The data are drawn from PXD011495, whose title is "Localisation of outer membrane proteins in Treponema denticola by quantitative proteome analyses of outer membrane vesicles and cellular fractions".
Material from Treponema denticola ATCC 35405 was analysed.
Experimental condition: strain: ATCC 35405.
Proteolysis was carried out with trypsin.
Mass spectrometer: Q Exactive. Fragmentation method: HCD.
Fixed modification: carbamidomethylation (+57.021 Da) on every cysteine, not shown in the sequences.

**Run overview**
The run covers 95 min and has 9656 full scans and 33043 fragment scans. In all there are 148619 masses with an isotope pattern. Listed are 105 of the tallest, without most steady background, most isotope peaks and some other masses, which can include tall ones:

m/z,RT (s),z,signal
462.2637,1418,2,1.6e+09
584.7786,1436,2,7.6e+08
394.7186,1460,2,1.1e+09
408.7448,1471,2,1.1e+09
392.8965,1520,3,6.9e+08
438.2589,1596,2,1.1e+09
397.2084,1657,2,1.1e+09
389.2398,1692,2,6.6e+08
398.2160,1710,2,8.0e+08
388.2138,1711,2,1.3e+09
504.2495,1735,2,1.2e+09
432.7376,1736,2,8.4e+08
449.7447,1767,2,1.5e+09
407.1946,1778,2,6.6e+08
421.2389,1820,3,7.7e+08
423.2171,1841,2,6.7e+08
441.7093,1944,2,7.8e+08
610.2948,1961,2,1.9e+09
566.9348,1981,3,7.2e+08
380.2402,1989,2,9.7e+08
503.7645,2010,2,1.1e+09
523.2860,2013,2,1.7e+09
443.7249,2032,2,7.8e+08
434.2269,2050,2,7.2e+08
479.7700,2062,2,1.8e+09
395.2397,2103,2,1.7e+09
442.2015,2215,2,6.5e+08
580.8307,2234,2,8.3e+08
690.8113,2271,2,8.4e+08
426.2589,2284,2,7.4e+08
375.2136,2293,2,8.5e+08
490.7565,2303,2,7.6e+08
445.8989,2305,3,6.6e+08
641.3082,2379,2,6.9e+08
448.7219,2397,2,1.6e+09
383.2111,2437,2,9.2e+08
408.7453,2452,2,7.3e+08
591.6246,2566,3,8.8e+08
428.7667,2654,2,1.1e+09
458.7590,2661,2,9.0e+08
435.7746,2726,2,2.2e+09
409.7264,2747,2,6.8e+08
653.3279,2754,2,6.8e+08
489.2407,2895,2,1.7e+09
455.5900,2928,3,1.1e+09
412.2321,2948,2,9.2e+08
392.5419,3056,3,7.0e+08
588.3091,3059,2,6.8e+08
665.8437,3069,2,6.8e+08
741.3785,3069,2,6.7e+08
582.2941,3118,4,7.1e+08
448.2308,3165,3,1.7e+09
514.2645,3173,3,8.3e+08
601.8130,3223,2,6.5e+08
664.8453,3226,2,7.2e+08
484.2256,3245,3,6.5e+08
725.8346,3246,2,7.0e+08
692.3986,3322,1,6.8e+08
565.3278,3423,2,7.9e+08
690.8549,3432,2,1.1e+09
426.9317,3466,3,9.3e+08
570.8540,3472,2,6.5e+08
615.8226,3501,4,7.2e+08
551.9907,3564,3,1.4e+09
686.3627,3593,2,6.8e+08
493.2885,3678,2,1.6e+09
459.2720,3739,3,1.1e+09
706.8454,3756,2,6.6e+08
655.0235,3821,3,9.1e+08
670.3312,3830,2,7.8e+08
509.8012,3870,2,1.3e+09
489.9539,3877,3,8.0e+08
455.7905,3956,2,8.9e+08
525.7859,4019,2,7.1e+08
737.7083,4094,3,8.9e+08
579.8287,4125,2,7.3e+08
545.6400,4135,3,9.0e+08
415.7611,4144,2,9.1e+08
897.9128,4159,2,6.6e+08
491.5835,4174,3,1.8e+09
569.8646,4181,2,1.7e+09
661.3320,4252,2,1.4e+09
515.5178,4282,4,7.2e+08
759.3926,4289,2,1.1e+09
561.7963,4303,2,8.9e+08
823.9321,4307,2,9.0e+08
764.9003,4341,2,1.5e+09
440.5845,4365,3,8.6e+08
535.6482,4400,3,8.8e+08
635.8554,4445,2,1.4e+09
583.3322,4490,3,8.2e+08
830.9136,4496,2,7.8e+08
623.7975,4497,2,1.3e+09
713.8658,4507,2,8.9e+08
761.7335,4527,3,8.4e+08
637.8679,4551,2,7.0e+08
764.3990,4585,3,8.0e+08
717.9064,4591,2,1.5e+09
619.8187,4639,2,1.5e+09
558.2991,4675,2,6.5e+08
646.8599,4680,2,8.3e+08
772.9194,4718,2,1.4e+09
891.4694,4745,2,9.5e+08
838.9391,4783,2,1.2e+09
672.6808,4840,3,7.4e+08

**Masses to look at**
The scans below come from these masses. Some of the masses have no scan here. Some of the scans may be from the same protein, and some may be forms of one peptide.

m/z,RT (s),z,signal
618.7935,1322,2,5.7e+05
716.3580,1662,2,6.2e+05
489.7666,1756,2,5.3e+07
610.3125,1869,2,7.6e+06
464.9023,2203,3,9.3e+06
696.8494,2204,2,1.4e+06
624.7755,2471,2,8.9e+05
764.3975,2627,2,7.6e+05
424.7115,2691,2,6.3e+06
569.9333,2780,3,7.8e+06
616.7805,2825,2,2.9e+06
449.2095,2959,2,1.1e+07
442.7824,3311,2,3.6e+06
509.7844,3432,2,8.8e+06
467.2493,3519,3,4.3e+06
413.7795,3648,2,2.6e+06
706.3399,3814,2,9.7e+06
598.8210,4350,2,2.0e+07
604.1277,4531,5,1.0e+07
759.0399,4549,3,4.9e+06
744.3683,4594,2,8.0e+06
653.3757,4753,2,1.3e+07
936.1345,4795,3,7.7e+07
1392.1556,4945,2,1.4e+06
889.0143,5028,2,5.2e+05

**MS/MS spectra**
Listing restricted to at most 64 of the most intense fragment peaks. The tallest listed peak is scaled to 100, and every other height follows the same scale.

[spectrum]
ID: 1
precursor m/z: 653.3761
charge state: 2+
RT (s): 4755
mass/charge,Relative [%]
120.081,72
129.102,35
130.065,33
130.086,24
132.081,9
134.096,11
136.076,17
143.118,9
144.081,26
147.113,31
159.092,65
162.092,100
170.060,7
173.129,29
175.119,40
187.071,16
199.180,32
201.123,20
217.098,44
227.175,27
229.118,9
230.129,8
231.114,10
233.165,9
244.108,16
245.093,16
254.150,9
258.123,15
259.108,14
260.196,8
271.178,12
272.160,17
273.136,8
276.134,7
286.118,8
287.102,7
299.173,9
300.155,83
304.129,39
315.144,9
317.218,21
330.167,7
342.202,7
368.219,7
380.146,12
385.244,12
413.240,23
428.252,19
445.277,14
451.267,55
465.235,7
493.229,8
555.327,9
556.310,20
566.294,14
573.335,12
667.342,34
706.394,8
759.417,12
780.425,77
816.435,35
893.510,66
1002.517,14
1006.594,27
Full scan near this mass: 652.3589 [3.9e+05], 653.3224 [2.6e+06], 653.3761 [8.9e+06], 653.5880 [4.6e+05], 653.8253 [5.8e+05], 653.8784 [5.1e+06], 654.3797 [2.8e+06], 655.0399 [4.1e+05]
Annotation:
y1	175.119
y3	451.267
y4	566.294
y5	667.342
y6	780.425
y7	893.510
y8	1006.594
b2	187.071
b3	300.155
b4	413.240
y2-NH3	271.178
a3	272.160
a4	385.244
LTD internal	330.167
DIL internal	342.202
TDY internal	380.146
LTDY internal	493.229
immonium Y	136.076
Candidate: ADILILTDYLR
Confidence in the match: 99%
Source protein: Replicative DNA helicase (dnaB, Q73M48)

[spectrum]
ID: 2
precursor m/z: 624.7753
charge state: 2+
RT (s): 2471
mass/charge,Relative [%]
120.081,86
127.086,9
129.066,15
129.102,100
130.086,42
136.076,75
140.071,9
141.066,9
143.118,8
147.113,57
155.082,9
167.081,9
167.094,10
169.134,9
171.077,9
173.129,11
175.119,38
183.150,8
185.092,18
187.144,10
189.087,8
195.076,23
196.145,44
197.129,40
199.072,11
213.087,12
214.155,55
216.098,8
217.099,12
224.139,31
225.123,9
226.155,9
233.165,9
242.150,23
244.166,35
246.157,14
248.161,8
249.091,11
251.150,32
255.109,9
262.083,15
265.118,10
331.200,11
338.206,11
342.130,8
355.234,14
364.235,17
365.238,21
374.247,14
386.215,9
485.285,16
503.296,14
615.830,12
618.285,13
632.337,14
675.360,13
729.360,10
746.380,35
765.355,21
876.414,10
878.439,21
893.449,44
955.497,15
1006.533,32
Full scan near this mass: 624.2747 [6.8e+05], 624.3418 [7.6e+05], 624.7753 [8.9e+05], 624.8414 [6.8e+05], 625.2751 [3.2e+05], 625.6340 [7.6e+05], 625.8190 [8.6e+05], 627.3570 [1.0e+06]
Annotation:
y1	147.113
y2	244.166
y3	331.200
y1-H2O	129.102
y1-NH3	130.086
y2-H2O	226.155
b2-CH4SO	213.087
b3-CH4SO	342.130
a2	249.091
immonium F	120.081
immonium Y	136.076
Candidate: M(ox)EETYFTSPK
Confidence in the match: 90%
Source protein: Lipoprotein, putative (TDE_1656, Q73M54)
Probably co-isolated: QLLFNEEARK [z=2] - b2 242.150, b3 355.234, y4 503.296, y5 632.337, y6 746.380, y7 893.449, y8 1006.533

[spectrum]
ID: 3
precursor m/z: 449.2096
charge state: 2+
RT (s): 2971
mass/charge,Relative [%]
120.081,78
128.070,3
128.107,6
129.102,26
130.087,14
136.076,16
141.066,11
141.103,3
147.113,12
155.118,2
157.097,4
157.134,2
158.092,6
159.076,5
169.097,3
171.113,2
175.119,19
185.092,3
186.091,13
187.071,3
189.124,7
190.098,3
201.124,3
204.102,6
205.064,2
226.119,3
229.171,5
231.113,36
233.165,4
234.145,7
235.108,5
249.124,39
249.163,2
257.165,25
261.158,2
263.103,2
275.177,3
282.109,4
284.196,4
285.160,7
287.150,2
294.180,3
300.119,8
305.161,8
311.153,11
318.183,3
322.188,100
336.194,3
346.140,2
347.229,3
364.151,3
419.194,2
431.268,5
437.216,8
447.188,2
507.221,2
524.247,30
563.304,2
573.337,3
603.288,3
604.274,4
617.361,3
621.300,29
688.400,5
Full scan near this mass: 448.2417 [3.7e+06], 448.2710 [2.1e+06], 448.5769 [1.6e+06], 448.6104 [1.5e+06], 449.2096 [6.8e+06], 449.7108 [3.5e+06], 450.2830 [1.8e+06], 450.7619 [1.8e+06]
Annotation:
y1	175.119
y2	322.188
y3	437.216
y4	524.247
y5	621.300
y5²⁺	311.153
y1-NH3	158.092
y2-NH3	305.161
y4-NH3	507.221
y5-H2O	603.288
y5-NH3	604.274
a2	249.124
PS-CO internal	157.097
PS internal	185.092
DF-CO internal	235.108
DF internal	263.103
PSD-H2O internal	282.109
PSD internal	300.119
FPSD internal	447.188
immonium F	120.081
Candidate: EFPSDFR
Confidence in the match: 99%
Source protein: Histidine kinase/HSP90-like ATPase domain-containing protein (TDE_1121, Q73NN1)

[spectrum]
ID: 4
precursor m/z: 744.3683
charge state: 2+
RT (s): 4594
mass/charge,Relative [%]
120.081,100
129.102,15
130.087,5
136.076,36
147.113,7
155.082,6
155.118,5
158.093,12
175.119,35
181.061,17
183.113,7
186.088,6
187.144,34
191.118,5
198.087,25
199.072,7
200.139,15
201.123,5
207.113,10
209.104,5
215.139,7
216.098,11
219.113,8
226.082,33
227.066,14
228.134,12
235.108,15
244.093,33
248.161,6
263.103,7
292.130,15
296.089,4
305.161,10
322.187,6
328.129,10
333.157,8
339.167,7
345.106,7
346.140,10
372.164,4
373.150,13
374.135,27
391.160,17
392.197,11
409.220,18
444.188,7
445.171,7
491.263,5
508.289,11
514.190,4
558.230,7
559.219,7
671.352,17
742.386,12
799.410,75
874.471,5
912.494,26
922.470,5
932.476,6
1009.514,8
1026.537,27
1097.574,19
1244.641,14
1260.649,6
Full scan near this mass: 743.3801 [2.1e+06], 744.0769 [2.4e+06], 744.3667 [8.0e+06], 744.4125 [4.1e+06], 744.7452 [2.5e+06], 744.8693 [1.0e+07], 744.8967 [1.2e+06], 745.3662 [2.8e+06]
Annotation:
y1	175.119
y2	322.187
y3	409.220
y4	508.289
y5	671.352
y6	742.386
y7	799.410
y8	912.494
y9	1026.537
y10	1097.574
y11	1244.641
b2	244.093
b3	391.160
y1-NH3	158.093
y2-NH3	305.161
y3-NH3	392.197
y4-NH3	491.263
y9-NH3	1009.514
b2-H2O	226.082
b2-NH3	227.066
b3-H2O	373.150
b3-NH3	374.135
b4-H2O	444.188
b4-NH3	445.171
b5-H2O	558.230
b5-NH3	559.219
a2	216.098
AN internal	186.088
FA-CO internal	191.118
NL-CO internal	200.139
AY-CO internal	207.113
FA internal	219.113
NL internal	228.134
AY internal	235.108
DF internal	263.103
GAY internal	292.130
FAN internal	333.157
immonium F	120.081
immonium Y	136.076
Candidate: QDFANLGAYVSFR
Confidence in the match: 99%
Source protein: Histidine kinase/HSP90-like ATPase domain-containing protein (TDE_1121, Q73NN1)

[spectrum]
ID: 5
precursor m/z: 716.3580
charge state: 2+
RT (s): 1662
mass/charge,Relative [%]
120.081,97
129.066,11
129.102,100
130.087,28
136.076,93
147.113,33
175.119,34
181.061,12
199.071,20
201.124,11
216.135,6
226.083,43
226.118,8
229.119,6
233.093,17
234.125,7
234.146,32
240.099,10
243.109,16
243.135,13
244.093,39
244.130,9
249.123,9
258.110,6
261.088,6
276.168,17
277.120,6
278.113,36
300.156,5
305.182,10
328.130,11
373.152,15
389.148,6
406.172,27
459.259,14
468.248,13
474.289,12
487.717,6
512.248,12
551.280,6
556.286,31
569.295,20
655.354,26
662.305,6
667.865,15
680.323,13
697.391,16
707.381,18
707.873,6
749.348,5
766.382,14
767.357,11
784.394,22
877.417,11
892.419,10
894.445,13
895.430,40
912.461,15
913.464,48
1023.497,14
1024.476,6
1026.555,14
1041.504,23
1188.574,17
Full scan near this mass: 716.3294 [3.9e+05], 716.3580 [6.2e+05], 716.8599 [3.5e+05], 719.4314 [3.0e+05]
Annotation:
y1	147.113
y2	234.146
y3	305.182
y4	468.248
y5	569.295
y6	697.391
y8	913.464
y9	1026.555
b2	278.113
b3	406.172
y1-H2O	129.102
y1-NH3	130.087
y2-H2O	216.135
y5-H2O	551.280
b2-NH3	261.088
b3-NH3	389.148
immonium Y	136.076
Candidate: YNQITDKTYASK
Confidence in the match: 99%
Source protein: Lipoprotein, putative (TDE_1656, Q73M54)

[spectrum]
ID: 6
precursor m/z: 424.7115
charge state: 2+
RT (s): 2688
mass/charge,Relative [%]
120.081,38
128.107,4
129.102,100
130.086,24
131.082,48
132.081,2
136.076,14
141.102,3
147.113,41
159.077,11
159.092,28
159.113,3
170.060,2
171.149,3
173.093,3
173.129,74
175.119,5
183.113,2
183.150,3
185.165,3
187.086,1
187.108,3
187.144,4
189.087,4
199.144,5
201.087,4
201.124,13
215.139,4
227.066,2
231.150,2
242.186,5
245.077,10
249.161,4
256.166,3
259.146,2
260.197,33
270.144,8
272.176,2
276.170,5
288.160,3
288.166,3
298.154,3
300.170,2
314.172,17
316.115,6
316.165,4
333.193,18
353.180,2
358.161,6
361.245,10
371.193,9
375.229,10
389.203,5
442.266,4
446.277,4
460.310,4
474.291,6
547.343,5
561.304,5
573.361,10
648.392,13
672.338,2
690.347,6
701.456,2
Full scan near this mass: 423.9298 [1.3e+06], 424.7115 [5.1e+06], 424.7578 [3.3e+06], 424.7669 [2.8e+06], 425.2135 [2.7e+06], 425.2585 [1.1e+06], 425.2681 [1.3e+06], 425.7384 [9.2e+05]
Annotation:
y1	147.113
y2	333.193
y3	446.277
y4	561.304
y5	690.347
b2	159.077
y1-H2O	129.102
y1-NH3	130.086
y2-NH3	316.165
y5-H2O	672.338
a2	131.082
AED internal	316.115
EDL internal	358.161
immonium W	159.092
Candidate: SAEDLWK
Confidence in the match: 99%
Source protein: HD domain protein (TDE_1373, Q73MY3)
Probably co-isolated: SLTSVTLK [z=2] - b2 201.124, y2 260.197, y3 361.245, b4 389.203, y4 460.310, y5 547.343, y6 648.392

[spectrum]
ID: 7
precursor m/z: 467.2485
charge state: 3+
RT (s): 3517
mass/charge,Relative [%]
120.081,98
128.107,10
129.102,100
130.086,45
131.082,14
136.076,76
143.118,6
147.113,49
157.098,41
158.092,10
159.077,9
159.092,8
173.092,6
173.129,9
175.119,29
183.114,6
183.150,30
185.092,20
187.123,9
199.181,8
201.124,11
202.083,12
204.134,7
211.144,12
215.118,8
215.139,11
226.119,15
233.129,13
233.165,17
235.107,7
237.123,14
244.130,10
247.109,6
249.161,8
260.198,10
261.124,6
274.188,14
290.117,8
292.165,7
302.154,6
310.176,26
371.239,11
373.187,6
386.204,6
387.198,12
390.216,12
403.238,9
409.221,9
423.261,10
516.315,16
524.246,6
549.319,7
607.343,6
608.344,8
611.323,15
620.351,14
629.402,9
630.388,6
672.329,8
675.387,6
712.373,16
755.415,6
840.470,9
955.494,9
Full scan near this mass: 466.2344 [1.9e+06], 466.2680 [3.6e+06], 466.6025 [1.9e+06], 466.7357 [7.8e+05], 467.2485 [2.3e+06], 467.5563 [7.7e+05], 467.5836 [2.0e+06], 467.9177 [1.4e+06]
Annotation:
y1	147.113
y2	310.176
y3	423.261
y5	611.323
y6	712.373
y7	840.470
y8	955.494
b2	185.092
y1-H2O	129.102
y1-NH3	130.086
y2-H2O	292.165
b7-H2O²⁺	386.204
a2	157.098
TG-CO internal	131.082
TG internal	159.077
PL-CO internal	183.150
PL internal	211.144
DK internal	244.130
TGM internal	290.117
GML internal	302.154
immonium F	120.081
immonium Y	136.076
Candidate: SPLFDKTGMLYK
Confidence in the match: 99%
Source protein: Histidine kinase/HSP90-like ATPase domain-containing protein (TDE_1121, Q73NN1)

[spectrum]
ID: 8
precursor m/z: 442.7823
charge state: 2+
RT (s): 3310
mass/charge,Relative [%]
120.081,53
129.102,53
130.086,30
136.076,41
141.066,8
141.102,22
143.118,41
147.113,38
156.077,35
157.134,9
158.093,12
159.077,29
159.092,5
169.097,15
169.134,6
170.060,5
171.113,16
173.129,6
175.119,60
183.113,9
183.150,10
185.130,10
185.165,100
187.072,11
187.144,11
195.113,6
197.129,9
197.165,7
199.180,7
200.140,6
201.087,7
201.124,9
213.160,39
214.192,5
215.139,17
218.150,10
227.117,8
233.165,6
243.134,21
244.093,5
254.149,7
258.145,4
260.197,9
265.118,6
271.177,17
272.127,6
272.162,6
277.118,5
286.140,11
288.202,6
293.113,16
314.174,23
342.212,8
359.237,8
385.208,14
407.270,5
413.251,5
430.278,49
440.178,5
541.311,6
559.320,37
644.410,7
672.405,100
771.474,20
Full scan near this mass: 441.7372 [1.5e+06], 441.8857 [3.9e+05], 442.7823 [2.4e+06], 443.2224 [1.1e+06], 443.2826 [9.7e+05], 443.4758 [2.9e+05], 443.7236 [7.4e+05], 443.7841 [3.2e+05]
Annotation:
y1	175.119
y2	288.202
y3	359.237
y4	430.278
y5	559.320
y6	672.405
y7	771.474
b2	213.160
y1-NH3	158.093
y2-NH3	271.177
y3-NH3	342.212
y4-NH3	413.251
y5-H2O	541.311
a2	185.165
EAA internal	272.127
LEA internal	314.174
LEAA internal	385.208
Candidate: IVLEAAIR
Confidence in the match: 99%
Source protein: Replicative DNA helicase (dnaB, Q73M48)

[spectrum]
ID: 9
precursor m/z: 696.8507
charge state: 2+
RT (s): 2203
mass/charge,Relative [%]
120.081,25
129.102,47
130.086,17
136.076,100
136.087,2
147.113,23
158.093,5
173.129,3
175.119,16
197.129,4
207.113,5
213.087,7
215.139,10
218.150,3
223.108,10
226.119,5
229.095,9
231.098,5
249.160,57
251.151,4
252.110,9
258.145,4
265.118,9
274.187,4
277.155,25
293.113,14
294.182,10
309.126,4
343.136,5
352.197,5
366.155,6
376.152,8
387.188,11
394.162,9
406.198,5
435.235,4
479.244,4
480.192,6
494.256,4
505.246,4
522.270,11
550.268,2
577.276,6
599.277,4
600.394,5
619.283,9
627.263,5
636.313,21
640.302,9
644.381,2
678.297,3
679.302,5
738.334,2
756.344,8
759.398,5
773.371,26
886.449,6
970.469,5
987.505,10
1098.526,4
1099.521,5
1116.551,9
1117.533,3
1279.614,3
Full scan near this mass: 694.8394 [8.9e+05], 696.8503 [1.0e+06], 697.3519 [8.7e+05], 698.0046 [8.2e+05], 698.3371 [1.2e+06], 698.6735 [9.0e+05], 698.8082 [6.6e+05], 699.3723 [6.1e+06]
Annotation:
y1	147.113
y2	294.182
y4	522.270
y5	636.313
y6	773.371
y6²⁺	387.188
y7	886.449
y8	987.505
y8²⁺	494.256
y9	1116.551
y10	1279.614
y10²⁺	640.302
b2	277.155
b3	406.198
b9	1099.521
b9²⁺	550.268
y1-H2O	129.102
y1-NH3	130.086
y4-NH3	505.246
y5-NH3	619.283
y6-NH3	756.344
y8-NH3	970.469
y9-H2O	1098.526
a2	249.160
TL-H2O internal	197.129
ET-H2O internal	213.087
TL internal	215.139
NN internal	229.095
ET internal	231.098
LH internal	251.151
HN internal	252.110
YE-CO internal	265.118
YE internal	293.113
NNN internal	343.136
TLH internal	352.197
HNN internal	366.155
YET-H2O internal	376.152
YET internal	394.162
immonium F	120.081
immonium Y	136.076
Candidate: IYETLHNNNFK
Confidence in the match: 99%
Source protein: HD domain protein (TDE_1373, Q73MY3)

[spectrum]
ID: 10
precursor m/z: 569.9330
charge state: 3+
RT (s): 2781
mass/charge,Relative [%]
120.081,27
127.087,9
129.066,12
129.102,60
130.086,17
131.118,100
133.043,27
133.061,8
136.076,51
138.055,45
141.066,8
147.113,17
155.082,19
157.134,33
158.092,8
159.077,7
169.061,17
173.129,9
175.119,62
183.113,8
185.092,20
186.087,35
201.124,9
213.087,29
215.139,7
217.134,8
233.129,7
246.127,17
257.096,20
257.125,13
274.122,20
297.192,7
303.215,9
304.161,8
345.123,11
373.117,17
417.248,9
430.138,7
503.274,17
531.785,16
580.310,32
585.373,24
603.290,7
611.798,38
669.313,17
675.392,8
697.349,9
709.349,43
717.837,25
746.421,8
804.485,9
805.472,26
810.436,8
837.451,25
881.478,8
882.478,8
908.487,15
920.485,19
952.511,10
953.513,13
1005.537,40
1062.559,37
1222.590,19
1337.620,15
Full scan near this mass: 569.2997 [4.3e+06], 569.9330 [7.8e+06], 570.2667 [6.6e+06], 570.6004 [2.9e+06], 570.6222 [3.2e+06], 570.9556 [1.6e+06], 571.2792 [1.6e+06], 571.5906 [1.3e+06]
Annotation:
y1	175.119
y2	304.161
y3	417.248
y4	580.310
y5	709.349
y6	837.451
y7	908.487
y8	1005.537
y8²⁺	503.274
y9	1062.559
y9²⁺	531.785
y10	1222.590
y10²⁺	611.798
y11	1337.620
y11²⁺	669.313
y12²⁺	717.837
b2	274.122
y1-NH3	158.092
y10-NH3²⁺	603.290
a2	246.127
GP-CO internal	127.087
GP internal	155.082
PD-CO internal	185.092
PD internal	213.087
PAK internal	297.192
CPD internal	373.117
PDCG internal	430.138
immonium C(cam)	133.043
immonium Y	136.076
Candidate: LCPDCGPAKEYLER
Confidence in the match: 99%
Source protein: Glutaredoxin domain-containing protein (TDE_2752, Q73J24)

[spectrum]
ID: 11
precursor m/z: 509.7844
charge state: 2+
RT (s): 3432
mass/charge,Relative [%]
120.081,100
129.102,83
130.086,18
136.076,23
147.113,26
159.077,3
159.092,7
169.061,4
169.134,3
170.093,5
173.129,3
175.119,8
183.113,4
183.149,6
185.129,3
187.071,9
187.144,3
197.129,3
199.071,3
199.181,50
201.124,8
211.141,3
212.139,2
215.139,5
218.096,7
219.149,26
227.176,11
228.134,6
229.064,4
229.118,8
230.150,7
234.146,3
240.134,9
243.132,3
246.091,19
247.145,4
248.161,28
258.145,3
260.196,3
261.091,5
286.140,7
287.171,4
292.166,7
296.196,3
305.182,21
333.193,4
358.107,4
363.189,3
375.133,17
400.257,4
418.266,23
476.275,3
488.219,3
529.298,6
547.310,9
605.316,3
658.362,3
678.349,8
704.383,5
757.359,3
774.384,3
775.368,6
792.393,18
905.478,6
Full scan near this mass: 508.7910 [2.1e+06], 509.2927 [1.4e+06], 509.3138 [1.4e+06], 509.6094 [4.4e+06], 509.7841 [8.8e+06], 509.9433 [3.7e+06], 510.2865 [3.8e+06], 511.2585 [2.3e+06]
Annotation:
y1	147.113
y2	248.161
y3	305.182
y4	418.266
y5	547.310
y6	678.349
y7	792.393
y8	905.478
b2	227.176
y1-H2O	129.102
y1-NH3	130.086
y2-H2O	230.150
y3-H2O	287.171
y4-H2O	400.257
y4-NH3²⁺	201.124
y5-H2O	529.298
y7-H2O	774.384
y7-NH3	775.368
a2	199.181
NME internal	375.133
LNME internal	488.219
Candidate: LLNMELGTK
Confidence in the match: 99%
Source protein: HD domain protein (TDE_1373, Q73MY3)

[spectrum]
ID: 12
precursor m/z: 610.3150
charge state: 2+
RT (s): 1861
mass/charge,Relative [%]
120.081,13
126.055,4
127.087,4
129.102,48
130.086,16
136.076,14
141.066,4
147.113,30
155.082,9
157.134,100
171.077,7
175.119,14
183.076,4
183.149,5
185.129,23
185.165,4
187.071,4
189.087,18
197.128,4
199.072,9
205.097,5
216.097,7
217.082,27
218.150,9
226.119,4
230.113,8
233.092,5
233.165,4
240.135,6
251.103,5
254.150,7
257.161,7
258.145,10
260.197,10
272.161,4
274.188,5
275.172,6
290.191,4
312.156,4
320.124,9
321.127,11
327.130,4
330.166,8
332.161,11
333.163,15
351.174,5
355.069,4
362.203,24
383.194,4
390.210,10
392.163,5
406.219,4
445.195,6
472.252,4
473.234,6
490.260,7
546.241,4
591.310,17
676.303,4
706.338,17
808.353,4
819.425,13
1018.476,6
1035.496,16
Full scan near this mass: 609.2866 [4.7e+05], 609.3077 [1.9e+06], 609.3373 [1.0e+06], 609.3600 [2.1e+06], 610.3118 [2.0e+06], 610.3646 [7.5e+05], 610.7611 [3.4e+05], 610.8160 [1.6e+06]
Annotation:
y1	147.113
y2	275.172
y3	362.203
y4	490.260
y5	591.310
y6	706.338
y7	819.425
y9	1035.496
b2	185.129
b3	272.161
y1-H2O	129.102
y1-NH3	130.086
y2-H2O	257.161
y2-NH3	258.145
y4-H2O	472.252
y4-NH3	473.234
y9-NH3	1018.476
b3-H2O	254.150
b4-H2O	383.194
a2	157.134
SE-CO internal	189.087
SE-H2O internal	199.072
QS internal	216.097
SE internal	217.082
TQ internal	230.113
ISE-H2O internal	312.156
ISE internal	330.166
SELD internal	445.195
Candidate: AISELDTQSQK
Confidence in the match: 99%
Source protein: Replicative DNA helicase (dnaB, Q73M48)

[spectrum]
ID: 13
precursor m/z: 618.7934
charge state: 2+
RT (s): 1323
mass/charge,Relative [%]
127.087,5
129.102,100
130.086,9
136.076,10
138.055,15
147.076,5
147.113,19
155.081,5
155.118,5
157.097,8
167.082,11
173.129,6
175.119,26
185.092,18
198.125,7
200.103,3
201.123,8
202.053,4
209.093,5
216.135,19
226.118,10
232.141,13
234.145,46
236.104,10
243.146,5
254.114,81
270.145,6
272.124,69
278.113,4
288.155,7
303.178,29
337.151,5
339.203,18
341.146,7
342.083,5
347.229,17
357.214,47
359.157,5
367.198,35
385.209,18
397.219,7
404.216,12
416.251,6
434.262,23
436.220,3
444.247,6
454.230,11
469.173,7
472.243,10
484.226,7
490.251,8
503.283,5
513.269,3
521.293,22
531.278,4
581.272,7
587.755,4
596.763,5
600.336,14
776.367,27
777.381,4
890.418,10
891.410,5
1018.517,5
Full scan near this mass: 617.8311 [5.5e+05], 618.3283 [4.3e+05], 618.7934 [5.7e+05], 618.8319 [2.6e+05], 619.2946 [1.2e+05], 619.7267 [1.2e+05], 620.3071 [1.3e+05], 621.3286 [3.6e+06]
Annotation:
y1	175.119
y2	303.178
y6	776.367
y7	890.418
y8	1018.517
b2-CH4SO	155.081
b4-CH4SO	397.219
Candidate: AM(ox)KNPNFDQR
Confidence in the match: 75%
Source protein: Lipoprotein, putative (TDE_1656, Q73M54), if the peptide is right

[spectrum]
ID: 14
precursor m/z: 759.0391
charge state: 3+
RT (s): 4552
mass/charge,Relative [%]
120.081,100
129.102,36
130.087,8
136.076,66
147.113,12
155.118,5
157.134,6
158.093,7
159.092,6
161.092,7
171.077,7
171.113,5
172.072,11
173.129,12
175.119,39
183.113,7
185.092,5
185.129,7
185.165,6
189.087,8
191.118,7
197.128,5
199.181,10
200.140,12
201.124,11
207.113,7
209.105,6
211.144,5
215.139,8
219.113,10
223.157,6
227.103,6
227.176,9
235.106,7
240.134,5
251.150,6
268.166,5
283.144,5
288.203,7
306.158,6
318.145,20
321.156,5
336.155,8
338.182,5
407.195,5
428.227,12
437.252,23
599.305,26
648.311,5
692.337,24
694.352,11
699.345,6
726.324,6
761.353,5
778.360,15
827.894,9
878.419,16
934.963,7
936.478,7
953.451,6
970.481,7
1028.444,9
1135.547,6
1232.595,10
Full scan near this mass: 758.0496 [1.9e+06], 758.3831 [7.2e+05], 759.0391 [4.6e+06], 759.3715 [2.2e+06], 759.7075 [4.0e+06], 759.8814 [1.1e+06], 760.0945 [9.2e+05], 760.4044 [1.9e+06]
Annotation:
y1	175.119
y2	338.182
y3	437.252
y5	699.345
y6²⁺	428.227
y7	970.481
y9²⁺	599.305
y11²⁺	692.337
y13²⁺	778.360
y14²⁺	827.894
y15²⁺	878.419
y16²⁺	934.963
b2	189.087
b3	336.155
b4	407.195
y1-NH3	158.093
y2-NH3	321.156
y7-NH3	953.451
y10-NH3²⁺	648.311
b2-H2O	171.077
b3-H2O	318.145
a2	161.092
AL-CO internal	157.134
TV-CO internal	173.129
TV-H2O internal	183.113
AL internal	185.129
FA-CO internal	191.118
LT-H2O internal	197.128
TV internal	201.124
SF-CO internal	207.113
LT internal	215.139
FA internal	219.113
SF internal	235.106
immonium F	120.081
immonium Y	136.076
Candidate: TSFALTVGDADNIDRFDVYR
Confidence in the match: 99%
Source protein: HD domain protein (TDE_1373, Q73MY3)
Probably co-isolated: HISGLEGIEYFSNTYQEMR [z=3] - b2 251.150, y2 306.158, b7 694.352, y5 726.324, b9 936.478, y8 1028.444

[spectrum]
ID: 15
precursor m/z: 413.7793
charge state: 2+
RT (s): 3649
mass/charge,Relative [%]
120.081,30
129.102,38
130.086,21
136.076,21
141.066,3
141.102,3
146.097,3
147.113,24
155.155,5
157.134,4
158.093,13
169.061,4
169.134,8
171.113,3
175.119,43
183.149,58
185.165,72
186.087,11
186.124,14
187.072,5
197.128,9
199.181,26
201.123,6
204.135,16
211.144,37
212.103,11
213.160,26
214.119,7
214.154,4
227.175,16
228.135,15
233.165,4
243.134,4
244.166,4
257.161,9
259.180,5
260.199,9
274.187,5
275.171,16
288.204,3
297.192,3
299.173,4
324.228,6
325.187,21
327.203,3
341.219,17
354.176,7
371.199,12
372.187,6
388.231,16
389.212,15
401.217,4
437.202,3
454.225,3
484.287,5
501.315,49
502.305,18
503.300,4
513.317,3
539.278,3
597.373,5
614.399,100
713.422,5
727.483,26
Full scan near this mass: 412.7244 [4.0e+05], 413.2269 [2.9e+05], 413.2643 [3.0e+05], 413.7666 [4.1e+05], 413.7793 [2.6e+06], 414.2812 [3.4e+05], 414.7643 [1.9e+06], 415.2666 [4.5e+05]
Annotation:
y1	175.119
y2	274.187
y3	388.231
y4	501.315
y5	614.399
y6	727.483
b2	213.160
y1-NH3	158.093
y2-NH3	257.161
y4-NH3	484.287
y5-NH3	597.373
a2	185.165
LNV internal	327.203
LLN internal	341.219
Candidate: VLLLNVR
Confidence in the match: 99%
Source protein: Zinc ABC transporter, ATP-binding protein (troB, Q73ND0)

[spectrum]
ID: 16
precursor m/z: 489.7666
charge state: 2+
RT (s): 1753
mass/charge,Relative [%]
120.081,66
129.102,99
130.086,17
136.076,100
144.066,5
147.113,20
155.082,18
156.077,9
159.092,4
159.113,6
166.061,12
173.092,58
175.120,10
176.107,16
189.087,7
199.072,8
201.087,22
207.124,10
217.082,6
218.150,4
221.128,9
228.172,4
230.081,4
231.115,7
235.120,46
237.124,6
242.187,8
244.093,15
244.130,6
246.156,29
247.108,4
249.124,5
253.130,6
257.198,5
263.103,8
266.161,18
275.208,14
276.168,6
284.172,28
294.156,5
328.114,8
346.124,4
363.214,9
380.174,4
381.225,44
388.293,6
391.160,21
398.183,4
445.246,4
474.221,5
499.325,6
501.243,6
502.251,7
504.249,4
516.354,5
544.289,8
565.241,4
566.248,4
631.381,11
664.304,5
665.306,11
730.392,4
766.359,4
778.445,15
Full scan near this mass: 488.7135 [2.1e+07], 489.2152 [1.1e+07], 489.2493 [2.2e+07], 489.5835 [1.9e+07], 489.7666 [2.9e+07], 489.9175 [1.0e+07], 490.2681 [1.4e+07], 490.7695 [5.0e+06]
Annotation:
y1	147.113
y2	275.208
y3	388.293
y4	516.354
y5	631.381
y6	778.445
b2	201.087
y1-H2O	129.102
y1-NH3	130.086
y2-H2O	257.198
y4-NH3	499.325
y7-H2O²⁺	445.246
a2	173.092
FDQ internal	391.160
FDQL internal	504.249
immonium F	120.081
Candidate: AEFDQLKK
Confidence in the match: 99%
Source protein: Glutaredoxin domain-containing protein (TDE_2752, Q73J24)

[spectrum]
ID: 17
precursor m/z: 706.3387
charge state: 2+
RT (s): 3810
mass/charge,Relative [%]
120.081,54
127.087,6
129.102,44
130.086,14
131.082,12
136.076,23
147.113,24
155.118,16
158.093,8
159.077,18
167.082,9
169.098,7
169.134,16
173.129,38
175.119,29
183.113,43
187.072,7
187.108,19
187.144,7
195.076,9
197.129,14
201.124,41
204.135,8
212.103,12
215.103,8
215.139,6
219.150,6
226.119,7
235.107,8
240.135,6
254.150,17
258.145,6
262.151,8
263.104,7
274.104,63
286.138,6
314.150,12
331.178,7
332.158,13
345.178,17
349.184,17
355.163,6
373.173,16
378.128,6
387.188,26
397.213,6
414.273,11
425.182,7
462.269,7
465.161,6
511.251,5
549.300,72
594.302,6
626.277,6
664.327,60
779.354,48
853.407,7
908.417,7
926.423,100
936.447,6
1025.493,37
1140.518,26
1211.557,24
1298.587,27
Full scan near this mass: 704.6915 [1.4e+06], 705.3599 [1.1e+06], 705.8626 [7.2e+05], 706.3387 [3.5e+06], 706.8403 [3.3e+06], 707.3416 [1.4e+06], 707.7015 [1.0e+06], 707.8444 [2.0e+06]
Annotation:
y1	175.119
y2	262.151
y3	349.184
y4	462.269
y5	549.300
y6	664.327
y7	779.354
y8	926.423
y9	1025.493
y10	1140.518
y11	1211.557
y12	1298.587
b2	201.124
b4	387.188
y1-NH3	158.093
y3-NH3	332.158
y8-H2O	908.417
b2-H2O	183.113
b3-H2O	254.150
a2	173.129
SA-CO internal	131.082
SA internal	159.077
AD internal	187.072
DV-CO internal	187.108
DV internal	215.103
FD-CO internal	235.107
FD internal	263.104
SAD internal	274.104
ADV internal	286.138
SADV internal	373.173
FDD internal	378.128
FDDS internal	465.161
immonium F	120.081
Candidate: ISADVFDDSISSR
Confidence in the match: 99%
Source protein: Replicative DNA helicase (dnaB, Q73M48)

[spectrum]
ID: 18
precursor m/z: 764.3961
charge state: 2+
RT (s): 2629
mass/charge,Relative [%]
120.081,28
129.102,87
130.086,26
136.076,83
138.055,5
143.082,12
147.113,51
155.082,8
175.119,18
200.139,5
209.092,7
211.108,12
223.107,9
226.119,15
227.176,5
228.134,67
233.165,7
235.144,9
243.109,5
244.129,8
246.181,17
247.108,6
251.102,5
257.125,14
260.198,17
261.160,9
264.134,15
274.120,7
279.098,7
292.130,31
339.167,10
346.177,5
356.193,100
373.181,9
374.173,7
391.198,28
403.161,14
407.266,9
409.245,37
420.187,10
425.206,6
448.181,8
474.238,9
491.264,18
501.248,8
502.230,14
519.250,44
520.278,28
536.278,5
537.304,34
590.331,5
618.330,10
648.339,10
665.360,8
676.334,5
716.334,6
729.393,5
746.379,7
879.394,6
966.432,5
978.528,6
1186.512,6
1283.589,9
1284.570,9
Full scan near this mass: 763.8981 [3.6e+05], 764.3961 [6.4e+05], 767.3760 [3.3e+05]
Annotation:
y1	147.113
y2	260.198
y3	407.266
y8	978.528
b2	143.082
y1-H2O	129.102
y1-NH3	130.086
b4-H2O	403.161
b9-H2O²⁺	502.230
immonium F	120.081
immonium Y	136.076
Candidate: AAYDKTENQVFLK isolated at M+1
Confidence in the match: 70%
Source protein: Lipoprotein, putative (TDE_1656, Q73M54), if the peptide is right

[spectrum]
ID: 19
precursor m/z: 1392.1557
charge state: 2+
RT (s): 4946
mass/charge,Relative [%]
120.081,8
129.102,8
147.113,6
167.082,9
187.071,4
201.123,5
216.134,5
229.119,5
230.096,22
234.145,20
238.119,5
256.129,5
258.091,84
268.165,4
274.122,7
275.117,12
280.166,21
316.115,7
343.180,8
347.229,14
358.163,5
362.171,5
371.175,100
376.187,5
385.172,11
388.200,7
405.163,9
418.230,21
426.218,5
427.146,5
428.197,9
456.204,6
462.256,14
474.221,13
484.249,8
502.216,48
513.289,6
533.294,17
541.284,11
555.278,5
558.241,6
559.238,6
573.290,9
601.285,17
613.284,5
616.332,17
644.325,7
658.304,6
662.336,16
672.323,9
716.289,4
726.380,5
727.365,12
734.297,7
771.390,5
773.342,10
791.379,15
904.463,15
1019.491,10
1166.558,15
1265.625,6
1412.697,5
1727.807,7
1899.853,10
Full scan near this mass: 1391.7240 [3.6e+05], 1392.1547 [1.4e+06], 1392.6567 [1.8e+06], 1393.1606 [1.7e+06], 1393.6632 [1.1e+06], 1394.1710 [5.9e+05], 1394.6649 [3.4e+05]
Annotation:
y1	147.113
y2	234.145
y3	347.229
y4	462.256
y5	533.294
y6	662.336
y7	791.379
y8	904.463
y9	1019.491
y10	1166.558
y11	1265.625
y12	1412.697
y15	1727.807
y17	1899.853
b5	541.284
y1-H2O	129.102
y2-H2O	216.134
y6-H2O	644.325
a5	513.289
GIP internal	268.165
GEE internal	316.115
DIE internal	358.163
VFD internal	362.171
IPC internal	371.175
EFV internal	376.187
CLM internal	405.163
GIPC internal	428.197
PCLM internal	502.216
PCLMV internal	601.285
PCLMVG internal	658.304
immonium F	120.081
Candidate: IGIPCLMVGDGEEFVFDIEEADLSK
Confidence in the match: 90%
Source protein: Glutaredoxin domain-containing protein (TDE_2752, Q73J24)

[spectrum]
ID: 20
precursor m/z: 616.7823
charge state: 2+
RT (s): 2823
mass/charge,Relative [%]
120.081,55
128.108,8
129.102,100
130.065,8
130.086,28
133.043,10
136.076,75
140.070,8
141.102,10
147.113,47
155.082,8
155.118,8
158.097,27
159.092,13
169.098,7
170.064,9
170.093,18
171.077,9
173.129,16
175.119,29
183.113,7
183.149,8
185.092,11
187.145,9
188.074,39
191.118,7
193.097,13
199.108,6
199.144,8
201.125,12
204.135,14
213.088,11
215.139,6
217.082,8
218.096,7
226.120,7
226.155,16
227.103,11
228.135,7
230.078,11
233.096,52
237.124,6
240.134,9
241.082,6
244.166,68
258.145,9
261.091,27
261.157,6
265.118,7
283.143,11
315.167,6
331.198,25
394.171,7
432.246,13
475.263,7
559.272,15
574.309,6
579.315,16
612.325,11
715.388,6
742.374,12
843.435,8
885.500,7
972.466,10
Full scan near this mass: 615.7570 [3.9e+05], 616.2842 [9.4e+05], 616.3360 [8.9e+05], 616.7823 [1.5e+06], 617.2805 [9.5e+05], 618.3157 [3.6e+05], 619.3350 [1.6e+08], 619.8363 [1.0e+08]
Against scan 2, the neutral mass is about 15.99 Da lighter. Recurring here: that scan's y1, y2 and y3.
Annotation:
y1	147.113
y2	244.166
y3	331.198
y4	432.246
y5	579.315
y6	742.374
y8	972.466
b2	261.091
y1-H2O	129.102
y1-NH3	130.086
y2-H2O	226.155
a2	233.096
SP internal	185.092
TY-CO internal	237.124
TY internal	265.118
immonium F	120.081
immonium Y	136.076
Candidate: MEETYFTSPK
Confidence in the match: 99%
Source protein: Lipoprotein, putative (TDE_1656, Q73M54)

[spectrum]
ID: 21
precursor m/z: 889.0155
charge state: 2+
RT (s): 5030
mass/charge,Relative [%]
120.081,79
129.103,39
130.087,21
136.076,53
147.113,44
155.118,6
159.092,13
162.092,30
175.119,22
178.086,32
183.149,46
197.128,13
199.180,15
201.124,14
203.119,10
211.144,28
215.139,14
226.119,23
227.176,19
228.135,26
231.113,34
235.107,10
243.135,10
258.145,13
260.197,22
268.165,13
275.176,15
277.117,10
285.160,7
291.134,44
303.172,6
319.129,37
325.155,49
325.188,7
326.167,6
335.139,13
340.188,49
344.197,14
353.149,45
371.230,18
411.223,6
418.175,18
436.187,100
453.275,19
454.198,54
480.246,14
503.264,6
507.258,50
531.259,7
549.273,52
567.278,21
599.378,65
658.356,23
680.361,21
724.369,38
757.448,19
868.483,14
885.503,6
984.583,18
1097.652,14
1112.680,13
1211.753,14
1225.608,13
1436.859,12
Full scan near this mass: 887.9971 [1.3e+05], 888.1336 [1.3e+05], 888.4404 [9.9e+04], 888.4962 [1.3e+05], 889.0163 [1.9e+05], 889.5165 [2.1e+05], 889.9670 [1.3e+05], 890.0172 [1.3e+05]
Annotation:
y1	147.113
y2	260.197
y5	599.378
y7	757.448
y8	885.503
y9	984.583
y10	1097.652
b2	353.149
b3	454.198
b4	567.278
b5	680.361
y1-H2O	129.103
y1-NH3	130.087
y3-H2O	371.230
y8-NH3	868.483
b2-H2O	335.139
b3-H2O	436.187
b4-H2O	549.273
a1	178.086
a2	325.155
PL-CO internal	183.149
TL-H2O internal	197.128
LL-CO internal	199.180
PL internal	211.144
TL internal	215.139
LL internal	227.176
VQ internal	228.135
LE internal	243.135
PLE internal	340.188
APLE internal	411.223
immonium F	120.081
immonium Y	136.076
Candidate: (ac)-YFTLLIVQSAPLEIK
Confidence in the match: 90%
Source protein: Histidine kinase/HSP90-like ATPase domain-containing protein (TDE_1121, Q73NN1)

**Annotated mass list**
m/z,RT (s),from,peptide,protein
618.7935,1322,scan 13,AM(ox)KNPNFDQR (uncertain),"Lipoprotein, putative (Q73M54), if the peptide is right"
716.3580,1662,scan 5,YNQITDKTYASK,"Lipoprotein, putative (Q73M54)"
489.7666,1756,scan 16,AEFDQLKK,Glutaredoxin domain-containing protein (Q73J24)
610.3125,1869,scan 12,AISELDTQSQK,dnaB
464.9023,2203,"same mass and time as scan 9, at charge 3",IYETLHNNNFK,HD domain protein (Q73MY3)
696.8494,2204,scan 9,IYETLHNNNFK,HD domain protein (Q73MY3)
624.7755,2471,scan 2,M(ox)EETYFTSPK,"Lipoprotein, putative (Q73M54)"
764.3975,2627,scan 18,AAYDKTENQVFLK isolated at M+1 (uncertain),"Lipoprotein, putative (Q73M54), if the peptide is right"
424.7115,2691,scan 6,SAEDLWK,HD domain protein (Q73MY3)
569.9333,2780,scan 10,LCPDCGPAKEYLER,Glutaredoxin domain-containing protein (Q73J24)
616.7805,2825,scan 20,MEETYFTSPK,"Lipoprotein, putative (Q73M54)"
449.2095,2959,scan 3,EFPSDFR,Histidine kinase/HSP90-like ATPase domain-containing protein (Q73NN1)
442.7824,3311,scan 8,IVLEAAIR,dnaB
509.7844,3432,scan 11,LLNMELGTK,HD domain protein (Q73MY3)
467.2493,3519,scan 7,SPLFDKTGMLYK,Histidine kinase/HSP90-like ATPase domain-containing protein (Q73NN1)
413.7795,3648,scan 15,VLLLNVR,troB
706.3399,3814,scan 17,ISADVFDDSISSR,dnaB
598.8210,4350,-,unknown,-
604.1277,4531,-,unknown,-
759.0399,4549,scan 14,TSFALTVGDADNIDRFDVYR,HD domain protein (Q73MY3)
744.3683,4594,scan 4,QDFANLGAYVSFR,Histidine kinase/HSP90-like ATPase domain-containing protein (Q73NN1)
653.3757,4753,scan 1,ADILILTDYLR,dnaB
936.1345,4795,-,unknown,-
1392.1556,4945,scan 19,IGIPCLMVGDGEEFVFDIEEADLSK,Glutaredoxin domain-containing protein (Q73J24)
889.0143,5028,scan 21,(ac)-YFTLLIVQSAPLEIK,Histidine kinase/HSP90-like ATPase domain-containing protein (Q73NN1)

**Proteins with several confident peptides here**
- Scans 1, 8, 12 and 17: 4 peptides of Replicative DNA helicase (dnaB, Q73M48). These scans cover residues 56-77, 110-117 and 127-139 of its 445 residues.
- Scans 2, 5 and 20: 2 peptides of Lipoprotein, putative (TDE_1656, Q73M54). These scans cover residues 339-348 and 377-388 of its 553 residues. Scans 13 and 18 may belong here too.
- Scans 3, 4, 7 and 21: 4 peptides of Histidine kinase/HSP90-like ATPase domain-containing protein (TDE_1121, Q73NN1). These scans cover residues 13-31, 35-49 and 120-132 of its 180 residues.
- Scans 6, 9, 11 and 14: 4 peptides of HD domain protein (TDE_1373, Q73MY3). These scans cover residues 130-160 and 181-196 of its 220 residues.
- Scans 10, 16 and 19: 3 peptides of Glutaredoxin domain-containing protein (TDE_2752, Q73J24). These scans cover residues 12-25, 53-60 and 64-88 of its 90 residues.